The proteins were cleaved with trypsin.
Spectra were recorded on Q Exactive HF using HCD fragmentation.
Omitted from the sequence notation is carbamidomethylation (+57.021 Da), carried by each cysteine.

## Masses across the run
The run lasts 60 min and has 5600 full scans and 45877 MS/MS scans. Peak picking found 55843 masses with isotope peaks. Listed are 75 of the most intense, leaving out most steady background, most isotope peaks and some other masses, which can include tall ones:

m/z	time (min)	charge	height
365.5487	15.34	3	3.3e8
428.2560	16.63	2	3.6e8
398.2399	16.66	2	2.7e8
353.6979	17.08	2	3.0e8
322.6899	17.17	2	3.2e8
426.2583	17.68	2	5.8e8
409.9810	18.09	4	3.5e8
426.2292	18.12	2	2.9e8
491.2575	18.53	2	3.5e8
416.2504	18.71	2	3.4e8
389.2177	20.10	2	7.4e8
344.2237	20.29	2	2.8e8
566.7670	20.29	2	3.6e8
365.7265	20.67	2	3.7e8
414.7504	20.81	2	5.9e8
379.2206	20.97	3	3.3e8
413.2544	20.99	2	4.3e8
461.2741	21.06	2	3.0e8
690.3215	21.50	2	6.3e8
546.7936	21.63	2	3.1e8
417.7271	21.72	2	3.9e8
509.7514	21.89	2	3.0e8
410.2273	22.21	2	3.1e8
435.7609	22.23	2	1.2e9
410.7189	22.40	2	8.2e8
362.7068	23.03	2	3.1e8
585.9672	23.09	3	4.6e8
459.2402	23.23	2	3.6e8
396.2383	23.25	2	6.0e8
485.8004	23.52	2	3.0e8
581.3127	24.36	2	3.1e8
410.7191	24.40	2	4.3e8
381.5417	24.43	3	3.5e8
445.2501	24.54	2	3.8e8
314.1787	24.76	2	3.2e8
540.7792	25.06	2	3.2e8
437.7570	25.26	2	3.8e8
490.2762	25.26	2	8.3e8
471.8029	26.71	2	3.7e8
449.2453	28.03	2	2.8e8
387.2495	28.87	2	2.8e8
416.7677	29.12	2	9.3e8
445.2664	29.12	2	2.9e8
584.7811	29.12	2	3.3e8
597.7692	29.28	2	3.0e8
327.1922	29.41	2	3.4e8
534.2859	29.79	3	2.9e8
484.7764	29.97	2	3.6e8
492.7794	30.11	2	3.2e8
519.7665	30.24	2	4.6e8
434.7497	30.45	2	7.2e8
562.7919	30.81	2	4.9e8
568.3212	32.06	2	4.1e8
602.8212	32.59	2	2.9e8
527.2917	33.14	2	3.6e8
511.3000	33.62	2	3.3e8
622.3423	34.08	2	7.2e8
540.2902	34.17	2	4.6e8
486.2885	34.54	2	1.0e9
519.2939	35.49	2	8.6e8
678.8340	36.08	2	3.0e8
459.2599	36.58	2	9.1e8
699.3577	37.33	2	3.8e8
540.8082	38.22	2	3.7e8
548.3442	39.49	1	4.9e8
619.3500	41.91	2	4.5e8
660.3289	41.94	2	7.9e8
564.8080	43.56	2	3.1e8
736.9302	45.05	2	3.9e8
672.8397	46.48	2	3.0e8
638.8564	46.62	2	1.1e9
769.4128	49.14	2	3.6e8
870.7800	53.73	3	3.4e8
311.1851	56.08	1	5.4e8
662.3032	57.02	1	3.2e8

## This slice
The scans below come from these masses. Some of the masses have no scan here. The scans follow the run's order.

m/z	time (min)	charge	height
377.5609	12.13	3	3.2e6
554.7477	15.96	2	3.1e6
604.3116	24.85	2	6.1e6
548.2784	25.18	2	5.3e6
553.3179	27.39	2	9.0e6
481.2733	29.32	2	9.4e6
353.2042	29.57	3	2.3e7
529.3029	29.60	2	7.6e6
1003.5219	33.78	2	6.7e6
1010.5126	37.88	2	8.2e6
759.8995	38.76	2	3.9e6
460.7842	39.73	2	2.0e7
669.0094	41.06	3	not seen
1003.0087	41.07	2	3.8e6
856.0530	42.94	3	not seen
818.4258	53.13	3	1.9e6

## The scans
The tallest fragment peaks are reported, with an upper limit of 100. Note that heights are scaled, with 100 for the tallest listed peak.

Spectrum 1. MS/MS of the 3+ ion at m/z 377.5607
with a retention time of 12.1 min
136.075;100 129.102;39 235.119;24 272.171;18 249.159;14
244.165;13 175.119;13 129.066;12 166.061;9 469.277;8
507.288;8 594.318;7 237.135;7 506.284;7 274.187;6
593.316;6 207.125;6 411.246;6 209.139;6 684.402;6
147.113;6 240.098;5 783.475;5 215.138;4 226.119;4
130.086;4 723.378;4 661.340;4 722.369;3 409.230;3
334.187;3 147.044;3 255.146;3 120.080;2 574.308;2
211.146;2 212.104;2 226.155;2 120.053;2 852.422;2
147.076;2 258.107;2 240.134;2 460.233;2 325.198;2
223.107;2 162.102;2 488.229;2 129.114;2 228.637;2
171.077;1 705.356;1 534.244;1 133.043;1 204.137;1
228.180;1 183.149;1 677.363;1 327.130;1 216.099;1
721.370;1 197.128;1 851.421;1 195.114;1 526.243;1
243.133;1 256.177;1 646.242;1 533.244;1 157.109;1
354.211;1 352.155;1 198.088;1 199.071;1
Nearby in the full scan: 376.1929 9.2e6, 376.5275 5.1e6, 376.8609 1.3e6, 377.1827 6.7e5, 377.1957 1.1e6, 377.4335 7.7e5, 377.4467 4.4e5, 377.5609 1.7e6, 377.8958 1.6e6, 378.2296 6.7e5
Likeliest peptide: IPHVSKPQPK (strong, 90%)
Fragment ions: {"129.102": "y1-H2O+", "130.086": "y1-NH3+", "147.113": "y1+", "183.149": "a2+", "211.146": "b2+", "226.155": "y2-H2O+", "244.165": "y2+", "334.187": "y6-NH3++", "354.211": "y3-H2O+", "469.277": "y4+", "684.402": "y6+", "783.475": "y7+"}
Probably co-isolated: YIEQSPHPR (3+, m/z 376.19): y1+ 175.119, y2+ 272.171, y3+ 409.230, y4+ 506.284, y5+ 593.316, y6+ 721.370

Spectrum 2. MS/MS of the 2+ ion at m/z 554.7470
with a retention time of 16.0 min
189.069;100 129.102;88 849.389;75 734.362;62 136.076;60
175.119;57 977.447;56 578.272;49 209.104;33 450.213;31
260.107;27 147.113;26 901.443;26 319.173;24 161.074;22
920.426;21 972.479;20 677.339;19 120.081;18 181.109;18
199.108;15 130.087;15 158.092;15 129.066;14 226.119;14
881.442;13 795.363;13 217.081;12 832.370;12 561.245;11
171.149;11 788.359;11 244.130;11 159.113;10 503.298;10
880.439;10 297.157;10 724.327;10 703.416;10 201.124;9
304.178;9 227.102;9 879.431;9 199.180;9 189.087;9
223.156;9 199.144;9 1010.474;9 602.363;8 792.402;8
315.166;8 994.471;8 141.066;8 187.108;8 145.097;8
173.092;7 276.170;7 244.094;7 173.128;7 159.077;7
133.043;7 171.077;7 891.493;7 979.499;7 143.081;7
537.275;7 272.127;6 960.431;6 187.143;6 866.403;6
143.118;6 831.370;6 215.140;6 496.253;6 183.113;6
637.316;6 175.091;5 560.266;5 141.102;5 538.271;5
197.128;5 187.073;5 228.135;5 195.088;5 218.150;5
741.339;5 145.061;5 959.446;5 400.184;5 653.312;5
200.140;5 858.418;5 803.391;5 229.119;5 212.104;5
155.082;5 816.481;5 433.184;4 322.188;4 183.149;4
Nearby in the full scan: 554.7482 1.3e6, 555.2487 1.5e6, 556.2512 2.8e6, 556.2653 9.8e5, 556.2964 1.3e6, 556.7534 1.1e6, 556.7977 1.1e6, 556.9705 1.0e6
Likeliest peptide: MGAN(+0.98)GVQMGSR (very strong, 99%)
Fragment ions: {"129.066": "internal GA", "145.061": "internal GS", "158.092": "y1-NH3+", "159.077": "internal AN(+0.98)-CO", "161.074": "a2+", "175.119": "y1+", "187.073": "internal AN(+0.98)", "189.069": "b2+", "200.140": "internal VQ-CO", "228.135": "internal VQ", "244.094": "internal GAN(+0.98)", "260.107": "b3+", "319.173": "y3+", "400.184": "internal N(+0.98)GVQ", "433.184": "y4-NH3+", "450.213": "y4+", "560.266": "y5-H2O+", "561.245": "y5-NH3+", "578.272": "y5+", "677.339": "y6+", "734.362": "y7+", "831.370": "y8-H2O+", "849.389": "y8+", "920.426": "y9+", "977.447": "y10+"}

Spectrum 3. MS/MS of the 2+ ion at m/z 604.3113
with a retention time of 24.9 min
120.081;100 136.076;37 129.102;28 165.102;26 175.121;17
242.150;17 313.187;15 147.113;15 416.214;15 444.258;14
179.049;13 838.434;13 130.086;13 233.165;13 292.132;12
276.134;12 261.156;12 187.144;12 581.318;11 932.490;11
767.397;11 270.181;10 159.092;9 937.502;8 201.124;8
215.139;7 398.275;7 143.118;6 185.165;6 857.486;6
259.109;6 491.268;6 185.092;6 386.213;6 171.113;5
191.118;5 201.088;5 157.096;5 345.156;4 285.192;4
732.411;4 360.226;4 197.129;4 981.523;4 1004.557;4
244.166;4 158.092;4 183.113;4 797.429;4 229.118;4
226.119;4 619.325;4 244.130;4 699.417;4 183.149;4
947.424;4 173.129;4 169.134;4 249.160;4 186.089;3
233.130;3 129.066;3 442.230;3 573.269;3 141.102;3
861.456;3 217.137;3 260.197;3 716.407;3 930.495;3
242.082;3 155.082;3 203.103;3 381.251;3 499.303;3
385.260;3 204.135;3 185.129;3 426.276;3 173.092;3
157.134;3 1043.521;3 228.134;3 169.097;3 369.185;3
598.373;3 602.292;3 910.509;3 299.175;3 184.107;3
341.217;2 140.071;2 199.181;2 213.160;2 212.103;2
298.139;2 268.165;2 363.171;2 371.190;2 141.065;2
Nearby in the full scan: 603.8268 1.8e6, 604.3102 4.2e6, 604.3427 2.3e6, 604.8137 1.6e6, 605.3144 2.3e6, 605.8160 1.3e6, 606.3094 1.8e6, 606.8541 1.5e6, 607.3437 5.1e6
Likeliest peptide: FQAEIQMVNK (very strong, 99%)
Fragment ions: {"120.081": "imm. F", "129.102": "y1-H2O+", "130.086": "y1-NH3+", "147.113": "y1+", "244.130": "y2-NH3+", "259.109": "b2-NH3+", "261.156": "y2+", "276.134": "b2+", "360.226": "y3+", "442.230": "internal QAEI", "491.268": "y4+", "602.292": "y5-NH3+", "619.325": "y5+", "732.411": "y6+", "861.456": "y7+", "932.490": "y8+", "1043.521": "y9-NH3+"}

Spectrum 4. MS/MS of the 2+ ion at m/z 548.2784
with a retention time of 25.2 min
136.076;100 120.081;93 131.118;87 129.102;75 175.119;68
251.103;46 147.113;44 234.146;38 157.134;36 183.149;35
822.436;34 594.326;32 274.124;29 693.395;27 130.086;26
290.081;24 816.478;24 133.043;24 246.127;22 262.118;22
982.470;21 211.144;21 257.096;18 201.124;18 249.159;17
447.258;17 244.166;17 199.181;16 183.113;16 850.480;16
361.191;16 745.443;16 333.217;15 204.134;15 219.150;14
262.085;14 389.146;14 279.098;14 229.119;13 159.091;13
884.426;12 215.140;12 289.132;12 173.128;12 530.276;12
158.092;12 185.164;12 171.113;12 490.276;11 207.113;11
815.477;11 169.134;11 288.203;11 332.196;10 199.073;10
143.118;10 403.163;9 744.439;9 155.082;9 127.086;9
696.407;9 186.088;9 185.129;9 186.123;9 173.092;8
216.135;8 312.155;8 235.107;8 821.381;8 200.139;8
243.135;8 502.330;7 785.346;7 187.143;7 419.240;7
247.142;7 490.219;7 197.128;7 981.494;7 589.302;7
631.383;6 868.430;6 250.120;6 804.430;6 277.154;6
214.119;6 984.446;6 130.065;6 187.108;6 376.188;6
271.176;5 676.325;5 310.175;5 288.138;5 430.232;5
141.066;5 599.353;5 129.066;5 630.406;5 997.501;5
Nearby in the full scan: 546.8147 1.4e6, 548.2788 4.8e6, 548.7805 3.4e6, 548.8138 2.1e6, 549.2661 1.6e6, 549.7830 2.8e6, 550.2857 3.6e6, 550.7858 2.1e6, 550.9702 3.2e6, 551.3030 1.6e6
Likeliest peptide: LCDIFNVSK (very strong, 99%)
Fragment ions: {"120.081": "imm. F", "129.102": "y1-H2O+", "130.086": "y1-NH3+", "133.043": "imm. C(cam)", "147.113": "y1+", "216.135": "y2-H2O+", "234.146": "y2+", "246.127": "a2+", "274.124": "b2+", "333.217": "y3+", "361.191": "internal FNV", "376.188": "internal DIF", "389.146": "b3+", "430.232": "y4-NH3+", "447.258": "y4+", "594.326": "y5+", "804.430": "y7-H2O+", "822.436": "y7+", "982.470": "y8+"}

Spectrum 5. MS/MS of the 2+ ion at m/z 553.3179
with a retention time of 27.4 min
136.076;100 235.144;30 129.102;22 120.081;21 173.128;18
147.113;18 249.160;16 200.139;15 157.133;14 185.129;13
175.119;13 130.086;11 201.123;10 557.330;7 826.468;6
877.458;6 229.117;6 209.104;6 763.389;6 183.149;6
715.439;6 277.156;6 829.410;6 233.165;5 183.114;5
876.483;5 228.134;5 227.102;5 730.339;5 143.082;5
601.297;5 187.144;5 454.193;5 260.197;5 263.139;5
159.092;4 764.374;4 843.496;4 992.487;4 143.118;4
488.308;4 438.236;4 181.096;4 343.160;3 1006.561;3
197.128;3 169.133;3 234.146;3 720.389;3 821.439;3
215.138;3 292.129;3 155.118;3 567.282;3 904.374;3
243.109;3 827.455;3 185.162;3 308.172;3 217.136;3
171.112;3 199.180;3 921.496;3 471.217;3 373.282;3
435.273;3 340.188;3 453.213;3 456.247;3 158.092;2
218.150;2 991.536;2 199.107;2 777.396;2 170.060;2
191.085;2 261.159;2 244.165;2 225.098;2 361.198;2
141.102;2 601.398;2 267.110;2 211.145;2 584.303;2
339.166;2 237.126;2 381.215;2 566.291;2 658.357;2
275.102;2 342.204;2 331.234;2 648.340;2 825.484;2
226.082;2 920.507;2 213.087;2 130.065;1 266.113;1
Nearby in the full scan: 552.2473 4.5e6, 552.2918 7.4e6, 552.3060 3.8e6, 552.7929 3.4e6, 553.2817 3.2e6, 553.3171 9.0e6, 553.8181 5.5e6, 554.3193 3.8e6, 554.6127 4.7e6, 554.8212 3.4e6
Likeliest peptide: VYQNIDLIK (very strong, 99%)
Fragment ions: {"129.102": "y1-H2O+", "130.086": "y1-NH3+", "136.076": "imm. Y", "147.113": "y1+", "235.144": "a2+", "260.197": "y2+", "263.139": "b2+", "342.204": "internal IDL", "343.160": "internal NID", "373.282": "y3+", "456.247": "internal NIDL", "488.308": "y4+", "601.297": "b5-NH3+", "601.398": "y5+", "715.439": "y6+", "825.484": "y7-H2O+", "826.468": "y7-NH3+", "829.410": "b7-NH3+", "843.496": "y7+", "1006.561": "y8+"}

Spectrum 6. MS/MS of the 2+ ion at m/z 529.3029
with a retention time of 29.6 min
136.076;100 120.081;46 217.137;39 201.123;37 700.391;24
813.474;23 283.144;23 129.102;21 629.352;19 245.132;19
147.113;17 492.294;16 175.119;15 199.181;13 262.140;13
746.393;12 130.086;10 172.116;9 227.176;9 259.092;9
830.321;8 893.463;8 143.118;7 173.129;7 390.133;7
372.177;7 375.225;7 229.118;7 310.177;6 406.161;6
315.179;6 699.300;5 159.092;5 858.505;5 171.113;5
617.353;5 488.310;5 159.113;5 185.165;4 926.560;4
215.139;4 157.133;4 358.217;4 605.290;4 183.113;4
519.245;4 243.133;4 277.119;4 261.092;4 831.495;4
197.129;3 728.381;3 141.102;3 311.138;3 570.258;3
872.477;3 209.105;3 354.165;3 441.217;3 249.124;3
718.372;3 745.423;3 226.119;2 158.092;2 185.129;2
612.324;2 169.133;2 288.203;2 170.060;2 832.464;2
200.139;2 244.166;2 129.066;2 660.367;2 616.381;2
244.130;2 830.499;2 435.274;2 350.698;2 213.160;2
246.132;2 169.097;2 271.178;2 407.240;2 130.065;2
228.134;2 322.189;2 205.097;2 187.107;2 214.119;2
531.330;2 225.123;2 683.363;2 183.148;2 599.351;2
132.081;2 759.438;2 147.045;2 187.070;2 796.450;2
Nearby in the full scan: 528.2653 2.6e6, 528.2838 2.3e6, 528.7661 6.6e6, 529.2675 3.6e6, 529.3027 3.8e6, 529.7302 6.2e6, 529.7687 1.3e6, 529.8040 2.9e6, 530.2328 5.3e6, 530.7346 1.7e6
Likeliest peptide: MLLAHGFLR (very strong, 99%)
Fragment ions: {"120.081": "imm. F", "158.092": "y1-NH3+", "175.119": "y1+", "217.137": "a2+", "245.132": "b2+", "271.178": "y2-NH3+", "288.203": "y2+", "315.179": "y5++", "322.189": "internal LAH", "350.698": "y6++", "358.217": "b3+", "407.240": "y7++", "435.274": "y3+", "492.294": "y4+", "612.324": "y5-NH3+", "629.352": "y5+", "683.363": "y6-NH3+", "700.391": "y6+", "796.450": "y7-NH3+", "813.474": "y7+", "926.560": "y8+"}

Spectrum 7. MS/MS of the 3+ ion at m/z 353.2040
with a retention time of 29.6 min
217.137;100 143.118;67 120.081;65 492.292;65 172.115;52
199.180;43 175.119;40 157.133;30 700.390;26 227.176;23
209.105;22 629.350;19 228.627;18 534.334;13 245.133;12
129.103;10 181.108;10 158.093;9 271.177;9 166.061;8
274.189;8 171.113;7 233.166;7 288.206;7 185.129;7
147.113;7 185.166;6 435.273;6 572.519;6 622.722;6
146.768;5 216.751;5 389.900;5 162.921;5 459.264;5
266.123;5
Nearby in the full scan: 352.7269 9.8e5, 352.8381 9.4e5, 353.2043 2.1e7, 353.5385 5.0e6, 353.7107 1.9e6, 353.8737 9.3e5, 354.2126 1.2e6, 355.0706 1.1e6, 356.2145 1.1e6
Same neutral mass as scan 6, in a different charge state and at about the same time. Shared peaks include that scan's b2+, y1+, y2+, y3+, y4+, y5+ and y6+.
Likeliest peptide: MLLAHGFLR (very strong, 99%)
Fragment ions: {"120.081": "imm. F", "157.133": "internal LA-CO", "158.093": "y1-NH3+", "175.119": "y1+", "181.108": "internal AH-CO", "185.129": "internal LA", "199.180": "internal LL-CO", "209.105": "internal AH", "217.137": "a2+", "227.176": "internal LL", "245.133": "b2+", "266.123": "internal AHG", "271.177": "y2-NH3+", "288.206": "y2+", "435.273": "y3+", "492.292": "y4+", "629.350": "y5+", "700.390": "y6+"}

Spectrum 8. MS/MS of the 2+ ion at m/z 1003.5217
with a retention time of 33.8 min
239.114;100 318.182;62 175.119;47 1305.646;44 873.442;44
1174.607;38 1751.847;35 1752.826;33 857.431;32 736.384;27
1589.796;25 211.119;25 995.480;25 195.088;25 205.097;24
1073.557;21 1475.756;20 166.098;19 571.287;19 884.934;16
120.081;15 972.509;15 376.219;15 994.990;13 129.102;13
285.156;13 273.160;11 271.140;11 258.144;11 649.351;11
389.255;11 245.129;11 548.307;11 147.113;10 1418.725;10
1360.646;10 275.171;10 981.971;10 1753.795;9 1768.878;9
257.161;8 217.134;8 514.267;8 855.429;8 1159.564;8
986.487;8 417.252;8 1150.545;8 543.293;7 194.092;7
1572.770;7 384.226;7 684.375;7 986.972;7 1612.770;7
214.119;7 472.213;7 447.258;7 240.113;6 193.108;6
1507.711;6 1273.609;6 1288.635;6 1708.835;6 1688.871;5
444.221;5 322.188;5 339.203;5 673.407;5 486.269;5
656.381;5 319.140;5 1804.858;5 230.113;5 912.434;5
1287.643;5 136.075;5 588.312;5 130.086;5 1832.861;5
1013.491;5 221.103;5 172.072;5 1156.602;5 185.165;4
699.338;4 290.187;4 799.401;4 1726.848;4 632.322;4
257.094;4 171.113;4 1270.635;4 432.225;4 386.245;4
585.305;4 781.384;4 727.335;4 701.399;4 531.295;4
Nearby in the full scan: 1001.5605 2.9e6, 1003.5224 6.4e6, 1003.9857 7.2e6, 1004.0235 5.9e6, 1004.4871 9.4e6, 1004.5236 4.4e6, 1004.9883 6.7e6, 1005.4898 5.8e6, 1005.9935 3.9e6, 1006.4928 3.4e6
Likeliest peptide: no reliable match

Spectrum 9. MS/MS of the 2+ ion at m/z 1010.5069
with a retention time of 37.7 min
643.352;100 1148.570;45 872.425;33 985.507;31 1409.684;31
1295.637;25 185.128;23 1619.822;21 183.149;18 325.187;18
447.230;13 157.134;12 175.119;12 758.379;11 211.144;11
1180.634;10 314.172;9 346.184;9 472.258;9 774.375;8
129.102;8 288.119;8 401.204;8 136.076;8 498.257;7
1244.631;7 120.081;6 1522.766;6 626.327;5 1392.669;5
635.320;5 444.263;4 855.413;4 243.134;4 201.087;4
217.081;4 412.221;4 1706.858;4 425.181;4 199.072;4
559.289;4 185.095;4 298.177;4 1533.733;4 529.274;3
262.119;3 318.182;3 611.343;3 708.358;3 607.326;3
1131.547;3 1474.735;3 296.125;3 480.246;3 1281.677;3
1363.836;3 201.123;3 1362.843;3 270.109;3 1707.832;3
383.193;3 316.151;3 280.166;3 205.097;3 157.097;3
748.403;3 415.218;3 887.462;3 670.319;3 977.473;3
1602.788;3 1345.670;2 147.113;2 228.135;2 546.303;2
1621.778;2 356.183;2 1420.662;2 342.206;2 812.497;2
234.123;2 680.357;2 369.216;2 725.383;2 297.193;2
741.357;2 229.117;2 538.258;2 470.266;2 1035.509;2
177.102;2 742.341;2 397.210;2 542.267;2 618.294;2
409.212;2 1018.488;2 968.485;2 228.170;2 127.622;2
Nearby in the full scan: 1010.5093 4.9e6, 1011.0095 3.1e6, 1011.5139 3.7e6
Likeliest peptide: GFLEVETPM(+15.99)LIGSTPEGAR (strong, 90%)
Fragment ions: {"120.081": "imm. F", "175.119": "y1+", "177.102": "a2+", "205.097": "b2+", "318.182": "b3+", "447.230": "b4+", "529.274": "y5+", "758.379": "b7-H2O+", "774.375": "y8+", "887.462": "y9+", "1180.634": "y12-CH4SO+", "1244.631": "y12+", "1281.677": "y13-CH4SO+", "1345.670": "y13+", "1474.735": "y14+"}

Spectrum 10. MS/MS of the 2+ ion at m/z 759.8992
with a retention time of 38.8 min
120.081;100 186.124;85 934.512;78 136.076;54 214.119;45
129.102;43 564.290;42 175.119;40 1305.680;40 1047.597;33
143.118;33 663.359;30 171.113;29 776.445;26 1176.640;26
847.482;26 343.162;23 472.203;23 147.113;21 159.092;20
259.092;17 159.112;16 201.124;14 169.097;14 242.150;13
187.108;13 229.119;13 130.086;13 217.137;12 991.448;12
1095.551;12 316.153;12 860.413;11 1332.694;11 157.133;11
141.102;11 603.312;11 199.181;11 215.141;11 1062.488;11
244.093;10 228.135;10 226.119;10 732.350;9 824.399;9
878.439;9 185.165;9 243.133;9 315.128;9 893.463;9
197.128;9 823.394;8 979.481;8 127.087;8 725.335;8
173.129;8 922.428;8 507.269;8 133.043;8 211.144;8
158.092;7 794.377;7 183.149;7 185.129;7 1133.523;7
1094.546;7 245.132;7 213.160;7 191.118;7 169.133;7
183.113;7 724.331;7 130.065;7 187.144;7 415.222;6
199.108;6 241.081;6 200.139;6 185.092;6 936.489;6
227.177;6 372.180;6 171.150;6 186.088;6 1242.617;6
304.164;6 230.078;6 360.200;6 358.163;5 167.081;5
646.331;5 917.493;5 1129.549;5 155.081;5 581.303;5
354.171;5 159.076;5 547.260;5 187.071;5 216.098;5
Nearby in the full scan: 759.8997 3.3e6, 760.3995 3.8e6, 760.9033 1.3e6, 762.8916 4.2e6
Likeliest peptide: NVEEISALVGFANR (very strong, 99%)
Fragment ions: {"120.081": "imm. F", "157.133": "internal AL-CO", "158.092": "y1-NH3+", "159.076": "internal SA", "173.129": "internal IS-CO", "175.119": "y1+", "183.113": "internal IS-H2O", "185.129": "internal AL", "185.165": "internal LV-CO", "186.088": "internal AN", "186.124": "a2+", "201.124": "internal IS", "213.160": "internal LV", "214.119": "b2+", "215.141": "internal EI-CO", "229.119": "internal VE", "241.081": "internal EE-H2O", "243.133": "internal EI", "259.092": "internal EE", "304.164": "internal VGF", "343.162": "b3+", "358.163": "internal VEE", "360.200": "y3+", "372.180": "internal EEI", "472.203": "b4+", "507.269": "y4+", "547.260": "y5-NH3+", "564.290": "y5+", "646.331": "y6-NH3+", "663.359": "y6+", "776.445": "y7+", "847.482": "y8+", "917.493": "y9-NH3+", "934.512": "y9+", "1047.597": "y10+", "1176.640": "y11+", "1305.680": "y12+"}

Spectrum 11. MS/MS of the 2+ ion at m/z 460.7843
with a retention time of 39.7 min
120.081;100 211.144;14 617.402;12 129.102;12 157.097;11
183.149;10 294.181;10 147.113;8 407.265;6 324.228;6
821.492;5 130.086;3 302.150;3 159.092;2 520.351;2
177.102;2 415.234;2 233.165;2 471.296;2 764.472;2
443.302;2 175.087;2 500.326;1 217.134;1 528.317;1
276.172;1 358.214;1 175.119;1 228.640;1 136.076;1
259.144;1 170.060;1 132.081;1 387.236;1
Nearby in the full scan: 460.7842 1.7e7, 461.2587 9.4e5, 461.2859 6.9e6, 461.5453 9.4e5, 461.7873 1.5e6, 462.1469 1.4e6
Likeliest peptide: VGFPIIFK (very strong, 99%)
Fragment ions: {"120.081": "imm. F", "129.102": "a2+", "130.086": "y1-NH3+", "147.113": "y1+", "157.097": "b2+", "183.149": "internal PI-CO", "211.144": "internal PI", "276.172": "a3+", "294.181": "y2+", "302.150": "internal GFP", "324.228": "internal PII", "358.214": "internal FPI", "407.265": "y3+", "415.234": "internal GFPI", "471.296": "internal FPII", "520.351": "y4+", "617.402": "y5+", "764.472": "y6+", "821.492": "y7+"}

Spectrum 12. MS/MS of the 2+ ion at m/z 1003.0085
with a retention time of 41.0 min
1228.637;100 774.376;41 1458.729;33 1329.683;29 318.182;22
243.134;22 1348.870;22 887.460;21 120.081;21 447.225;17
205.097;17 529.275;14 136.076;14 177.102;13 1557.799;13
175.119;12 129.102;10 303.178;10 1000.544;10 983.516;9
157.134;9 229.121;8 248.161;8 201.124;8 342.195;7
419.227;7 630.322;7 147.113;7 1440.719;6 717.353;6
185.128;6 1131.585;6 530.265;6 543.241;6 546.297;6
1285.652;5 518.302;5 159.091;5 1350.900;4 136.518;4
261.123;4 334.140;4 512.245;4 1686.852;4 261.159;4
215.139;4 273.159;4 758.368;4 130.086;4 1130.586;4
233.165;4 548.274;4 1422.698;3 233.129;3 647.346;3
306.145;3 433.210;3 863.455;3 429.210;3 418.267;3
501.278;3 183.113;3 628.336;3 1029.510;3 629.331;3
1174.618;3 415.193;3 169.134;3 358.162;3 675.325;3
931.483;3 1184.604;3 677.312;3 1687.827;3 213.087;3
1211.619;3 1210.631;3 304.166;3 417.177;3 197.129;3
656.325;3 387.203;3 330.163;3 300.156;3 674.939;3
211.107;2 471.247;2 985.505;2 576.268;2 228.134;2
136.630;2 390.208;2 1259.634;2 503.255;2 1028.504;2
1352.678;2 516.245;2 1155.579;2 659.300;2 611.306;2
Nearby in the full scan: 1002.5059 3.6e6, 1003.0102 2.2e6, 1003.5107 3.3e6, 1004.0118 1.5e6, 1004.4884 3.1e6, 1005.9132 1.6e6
Likeliest peptide: GFLEVETPMLIGSTPEGAR isolated at M+1 (very strong, 99%)
Fragment ions: {"120.081": "imm. F", "175.119": "y1+", "177.102": "a2+", "205.097": "b2+", "215.139": "internal LE-CO", "233.165": "internal FL-CO", "243.134": "internal LE", "261.159": "internal FL", "303.178": "y3+", "318.182": "b3+", "358.162": "internal EVE", "415.193": "y4-NH3+", "419.227": "a4+", "429.210": "b4-H2O+", "447.225": "b4+", "471.247": "internal LEVE", "512.245": "y5-NH3+", "518.302": "a5+", "529.275": "y5+", "546.297": "b5+", "630.322": "y6+", "717.353": "y7+", "758.368": "b7-H2O+", "774.376": "y8+", "887.460": "y9+", "983.516": "y10-NH3+", "1000.544": "y10+", "1131.585": "y11+", "1210.631": "y12-H2O+", "1211.619": "y12-NH3+", "1228.637": "y12+", "1329.683": "y13+", "1440.719": "y14-H2O+", "1458.729": "y14+", "1557.799": "y15+", "1686.852": "y16+"}

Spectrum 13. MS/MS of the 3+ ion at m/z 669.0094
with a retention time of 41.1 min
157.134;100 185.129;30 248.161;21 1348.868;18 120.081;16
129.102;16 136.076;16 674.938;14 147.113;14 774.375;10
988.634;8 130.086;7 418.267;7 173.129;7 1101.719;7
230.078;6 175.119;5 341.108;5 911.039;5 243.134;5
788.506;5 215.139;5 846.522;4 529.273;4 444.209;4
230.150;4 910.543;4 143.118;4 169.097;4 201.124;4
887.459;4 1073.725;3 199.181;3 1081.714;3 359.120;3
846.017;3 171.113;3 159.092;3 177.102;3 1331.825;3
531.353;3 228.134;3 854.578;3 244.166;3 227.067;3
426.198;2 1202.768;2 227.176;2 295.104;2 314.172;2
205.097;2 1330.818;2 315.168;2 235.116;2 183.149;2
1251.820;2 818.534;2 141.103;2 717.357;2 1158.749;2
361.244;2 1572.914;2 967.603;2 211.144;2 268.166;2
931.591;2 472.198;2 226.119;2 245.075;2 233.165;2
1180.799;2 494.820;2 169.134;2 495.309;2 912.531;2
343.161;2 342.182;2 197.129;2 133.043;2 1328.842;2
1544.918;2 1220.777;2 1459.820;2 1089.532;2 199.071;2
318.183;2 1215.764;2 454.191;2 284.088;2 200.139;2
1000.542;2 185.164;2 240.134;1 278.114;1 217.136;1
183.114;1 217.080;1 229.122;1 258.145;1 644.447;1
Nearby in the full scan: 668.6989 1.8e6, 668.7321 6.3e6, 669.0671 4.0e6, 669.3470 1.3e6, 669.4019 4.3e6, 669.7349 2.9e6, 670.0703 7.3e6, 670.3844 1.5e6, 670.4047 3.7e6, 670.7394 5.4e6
Likeliest peptide: GFLEVETPMLIGSTPEGAR isolated at M+1 (moderate, 80%); else other (very weak, 20%)
Fragment ions: {"120.081": "imm. F", "175.119": "y1+", "177.102": "a2+", "205.097": "b2+", "318.183": "b3+", "529.273": "y5+", "717.357": "y7+", "774.375": "y8+", "887.459": "y9+", "1000.542": "y10+"}

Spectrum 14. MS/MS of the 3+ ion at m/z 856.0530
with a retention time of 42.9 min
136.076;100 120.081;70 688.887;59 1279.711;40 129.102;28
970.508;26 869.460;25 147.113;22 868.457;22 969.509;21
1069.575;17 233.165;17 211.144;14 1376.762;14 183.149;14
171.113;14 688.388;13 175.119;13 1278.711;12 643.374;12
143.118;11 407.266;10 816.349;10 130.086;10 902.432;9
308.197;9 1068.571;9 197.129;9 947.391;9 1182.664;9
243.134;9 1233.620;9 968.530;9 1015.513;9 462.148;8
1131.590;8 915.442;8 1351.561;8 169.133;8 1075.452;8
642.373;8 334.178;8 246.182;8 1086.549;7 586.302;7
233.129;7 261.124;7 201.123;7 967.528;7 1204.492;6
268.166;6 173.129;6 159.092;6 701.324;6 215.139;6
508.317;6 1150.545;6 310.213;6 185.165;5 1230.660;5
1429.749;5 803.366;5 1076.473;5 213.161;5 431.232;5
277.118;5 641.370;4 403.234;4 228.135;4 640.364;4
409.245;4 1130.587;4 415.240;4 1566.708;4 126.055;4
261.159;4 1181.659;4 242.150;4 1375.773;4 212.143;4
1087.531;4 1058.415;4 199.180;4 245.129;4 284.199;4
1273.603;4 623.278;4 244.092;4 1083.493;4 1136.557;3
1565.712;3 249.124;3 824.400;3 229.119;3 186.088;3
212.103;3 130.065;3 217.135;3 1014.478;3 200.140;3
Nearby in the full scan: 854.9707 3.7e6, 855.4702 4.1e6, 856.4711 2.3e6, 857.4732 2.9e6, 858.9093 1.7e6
Likeliest peptide: AVLEASEENASIFEQMDDTYFR isolated at M+1 (very strong, 99%)
Fragment ions: {"120.081": "imm. F", "136.076": "imm. Y", "143.118": "a2+", "171.113": "b2+", "175.119": "y1+", "284.199": "b3+", "586.302": "y4+", "701.324": "y5+", "816.349": "y6+", "947.391": "y7+", "1014.478": "b10+", "1058.415": "y8-NH3+", "1075.452": "y8+", "1083.493": "b11-H2O+", "1204.492": "y9+", "1351.561": "y10+"}

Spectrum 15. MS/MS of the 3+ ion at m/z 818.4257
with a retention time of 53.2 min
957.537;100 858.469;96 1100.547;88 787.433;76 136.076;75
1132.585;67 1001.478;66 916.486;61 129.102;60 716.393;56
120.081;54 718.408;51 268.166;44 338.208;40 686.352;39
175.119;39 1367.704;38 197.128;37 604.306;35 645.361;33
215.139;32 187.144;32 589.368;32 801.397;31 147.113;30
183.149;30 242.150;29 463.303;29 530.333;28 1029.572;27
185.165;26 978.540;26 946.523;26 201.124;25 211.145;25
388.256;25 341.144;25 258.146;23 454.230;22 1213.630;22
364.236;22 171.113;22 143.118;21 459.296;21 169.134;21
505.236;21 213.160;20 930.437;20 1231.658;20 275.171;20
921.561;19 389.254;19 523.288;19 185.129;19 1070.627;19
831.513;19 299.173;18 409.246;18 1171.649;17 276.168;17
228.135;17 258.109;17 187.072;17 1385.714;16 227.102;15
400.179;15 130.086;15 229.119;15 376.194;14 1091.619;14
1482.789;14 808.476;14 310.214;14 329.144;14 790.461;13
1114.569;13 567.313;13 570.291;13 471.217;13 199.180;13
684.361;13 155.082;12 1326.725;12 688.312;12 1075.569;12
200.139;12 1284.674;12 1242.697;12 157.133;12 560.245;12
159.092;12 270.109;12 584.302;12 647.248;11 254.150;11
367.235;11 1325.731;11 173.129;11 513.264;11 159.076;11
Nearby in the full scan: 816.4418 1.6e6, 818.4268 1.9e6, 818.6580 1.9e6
Likeliest peptide: unknown

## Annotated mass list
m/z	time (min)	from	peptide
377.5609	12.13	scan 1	IPHVSKPQPK
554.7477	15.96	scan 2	MGAN(+0.98)GVQMGSR
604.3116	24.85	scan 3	FQAEIQMVNK
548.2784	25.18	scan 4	LCDIFNVSK
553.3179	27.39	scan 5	VYQNIDLIK
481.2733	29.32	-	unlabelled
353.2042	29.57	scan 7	MLLAHGFLR
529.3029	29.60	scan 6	MLLAHGFLR
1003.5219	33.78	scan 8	unlabelled
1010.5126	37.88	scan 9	GFLEVETPM(+15.99)LIGSTPEGAR
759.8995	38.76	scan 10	NVEEISALVGFANR
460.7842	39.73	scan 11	VGFPIIFK
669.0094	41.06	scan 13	GFLEVETPMLIGSTPEGAR isolated at M+1 (uncertain)
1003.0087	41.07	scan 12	GFLEVETPMLIGSTPEGAR isolated at M+1
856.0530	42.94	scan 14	AVLEASEENASIFEQMDDTYFR isolated at M+1
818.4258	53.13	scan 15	unlabelled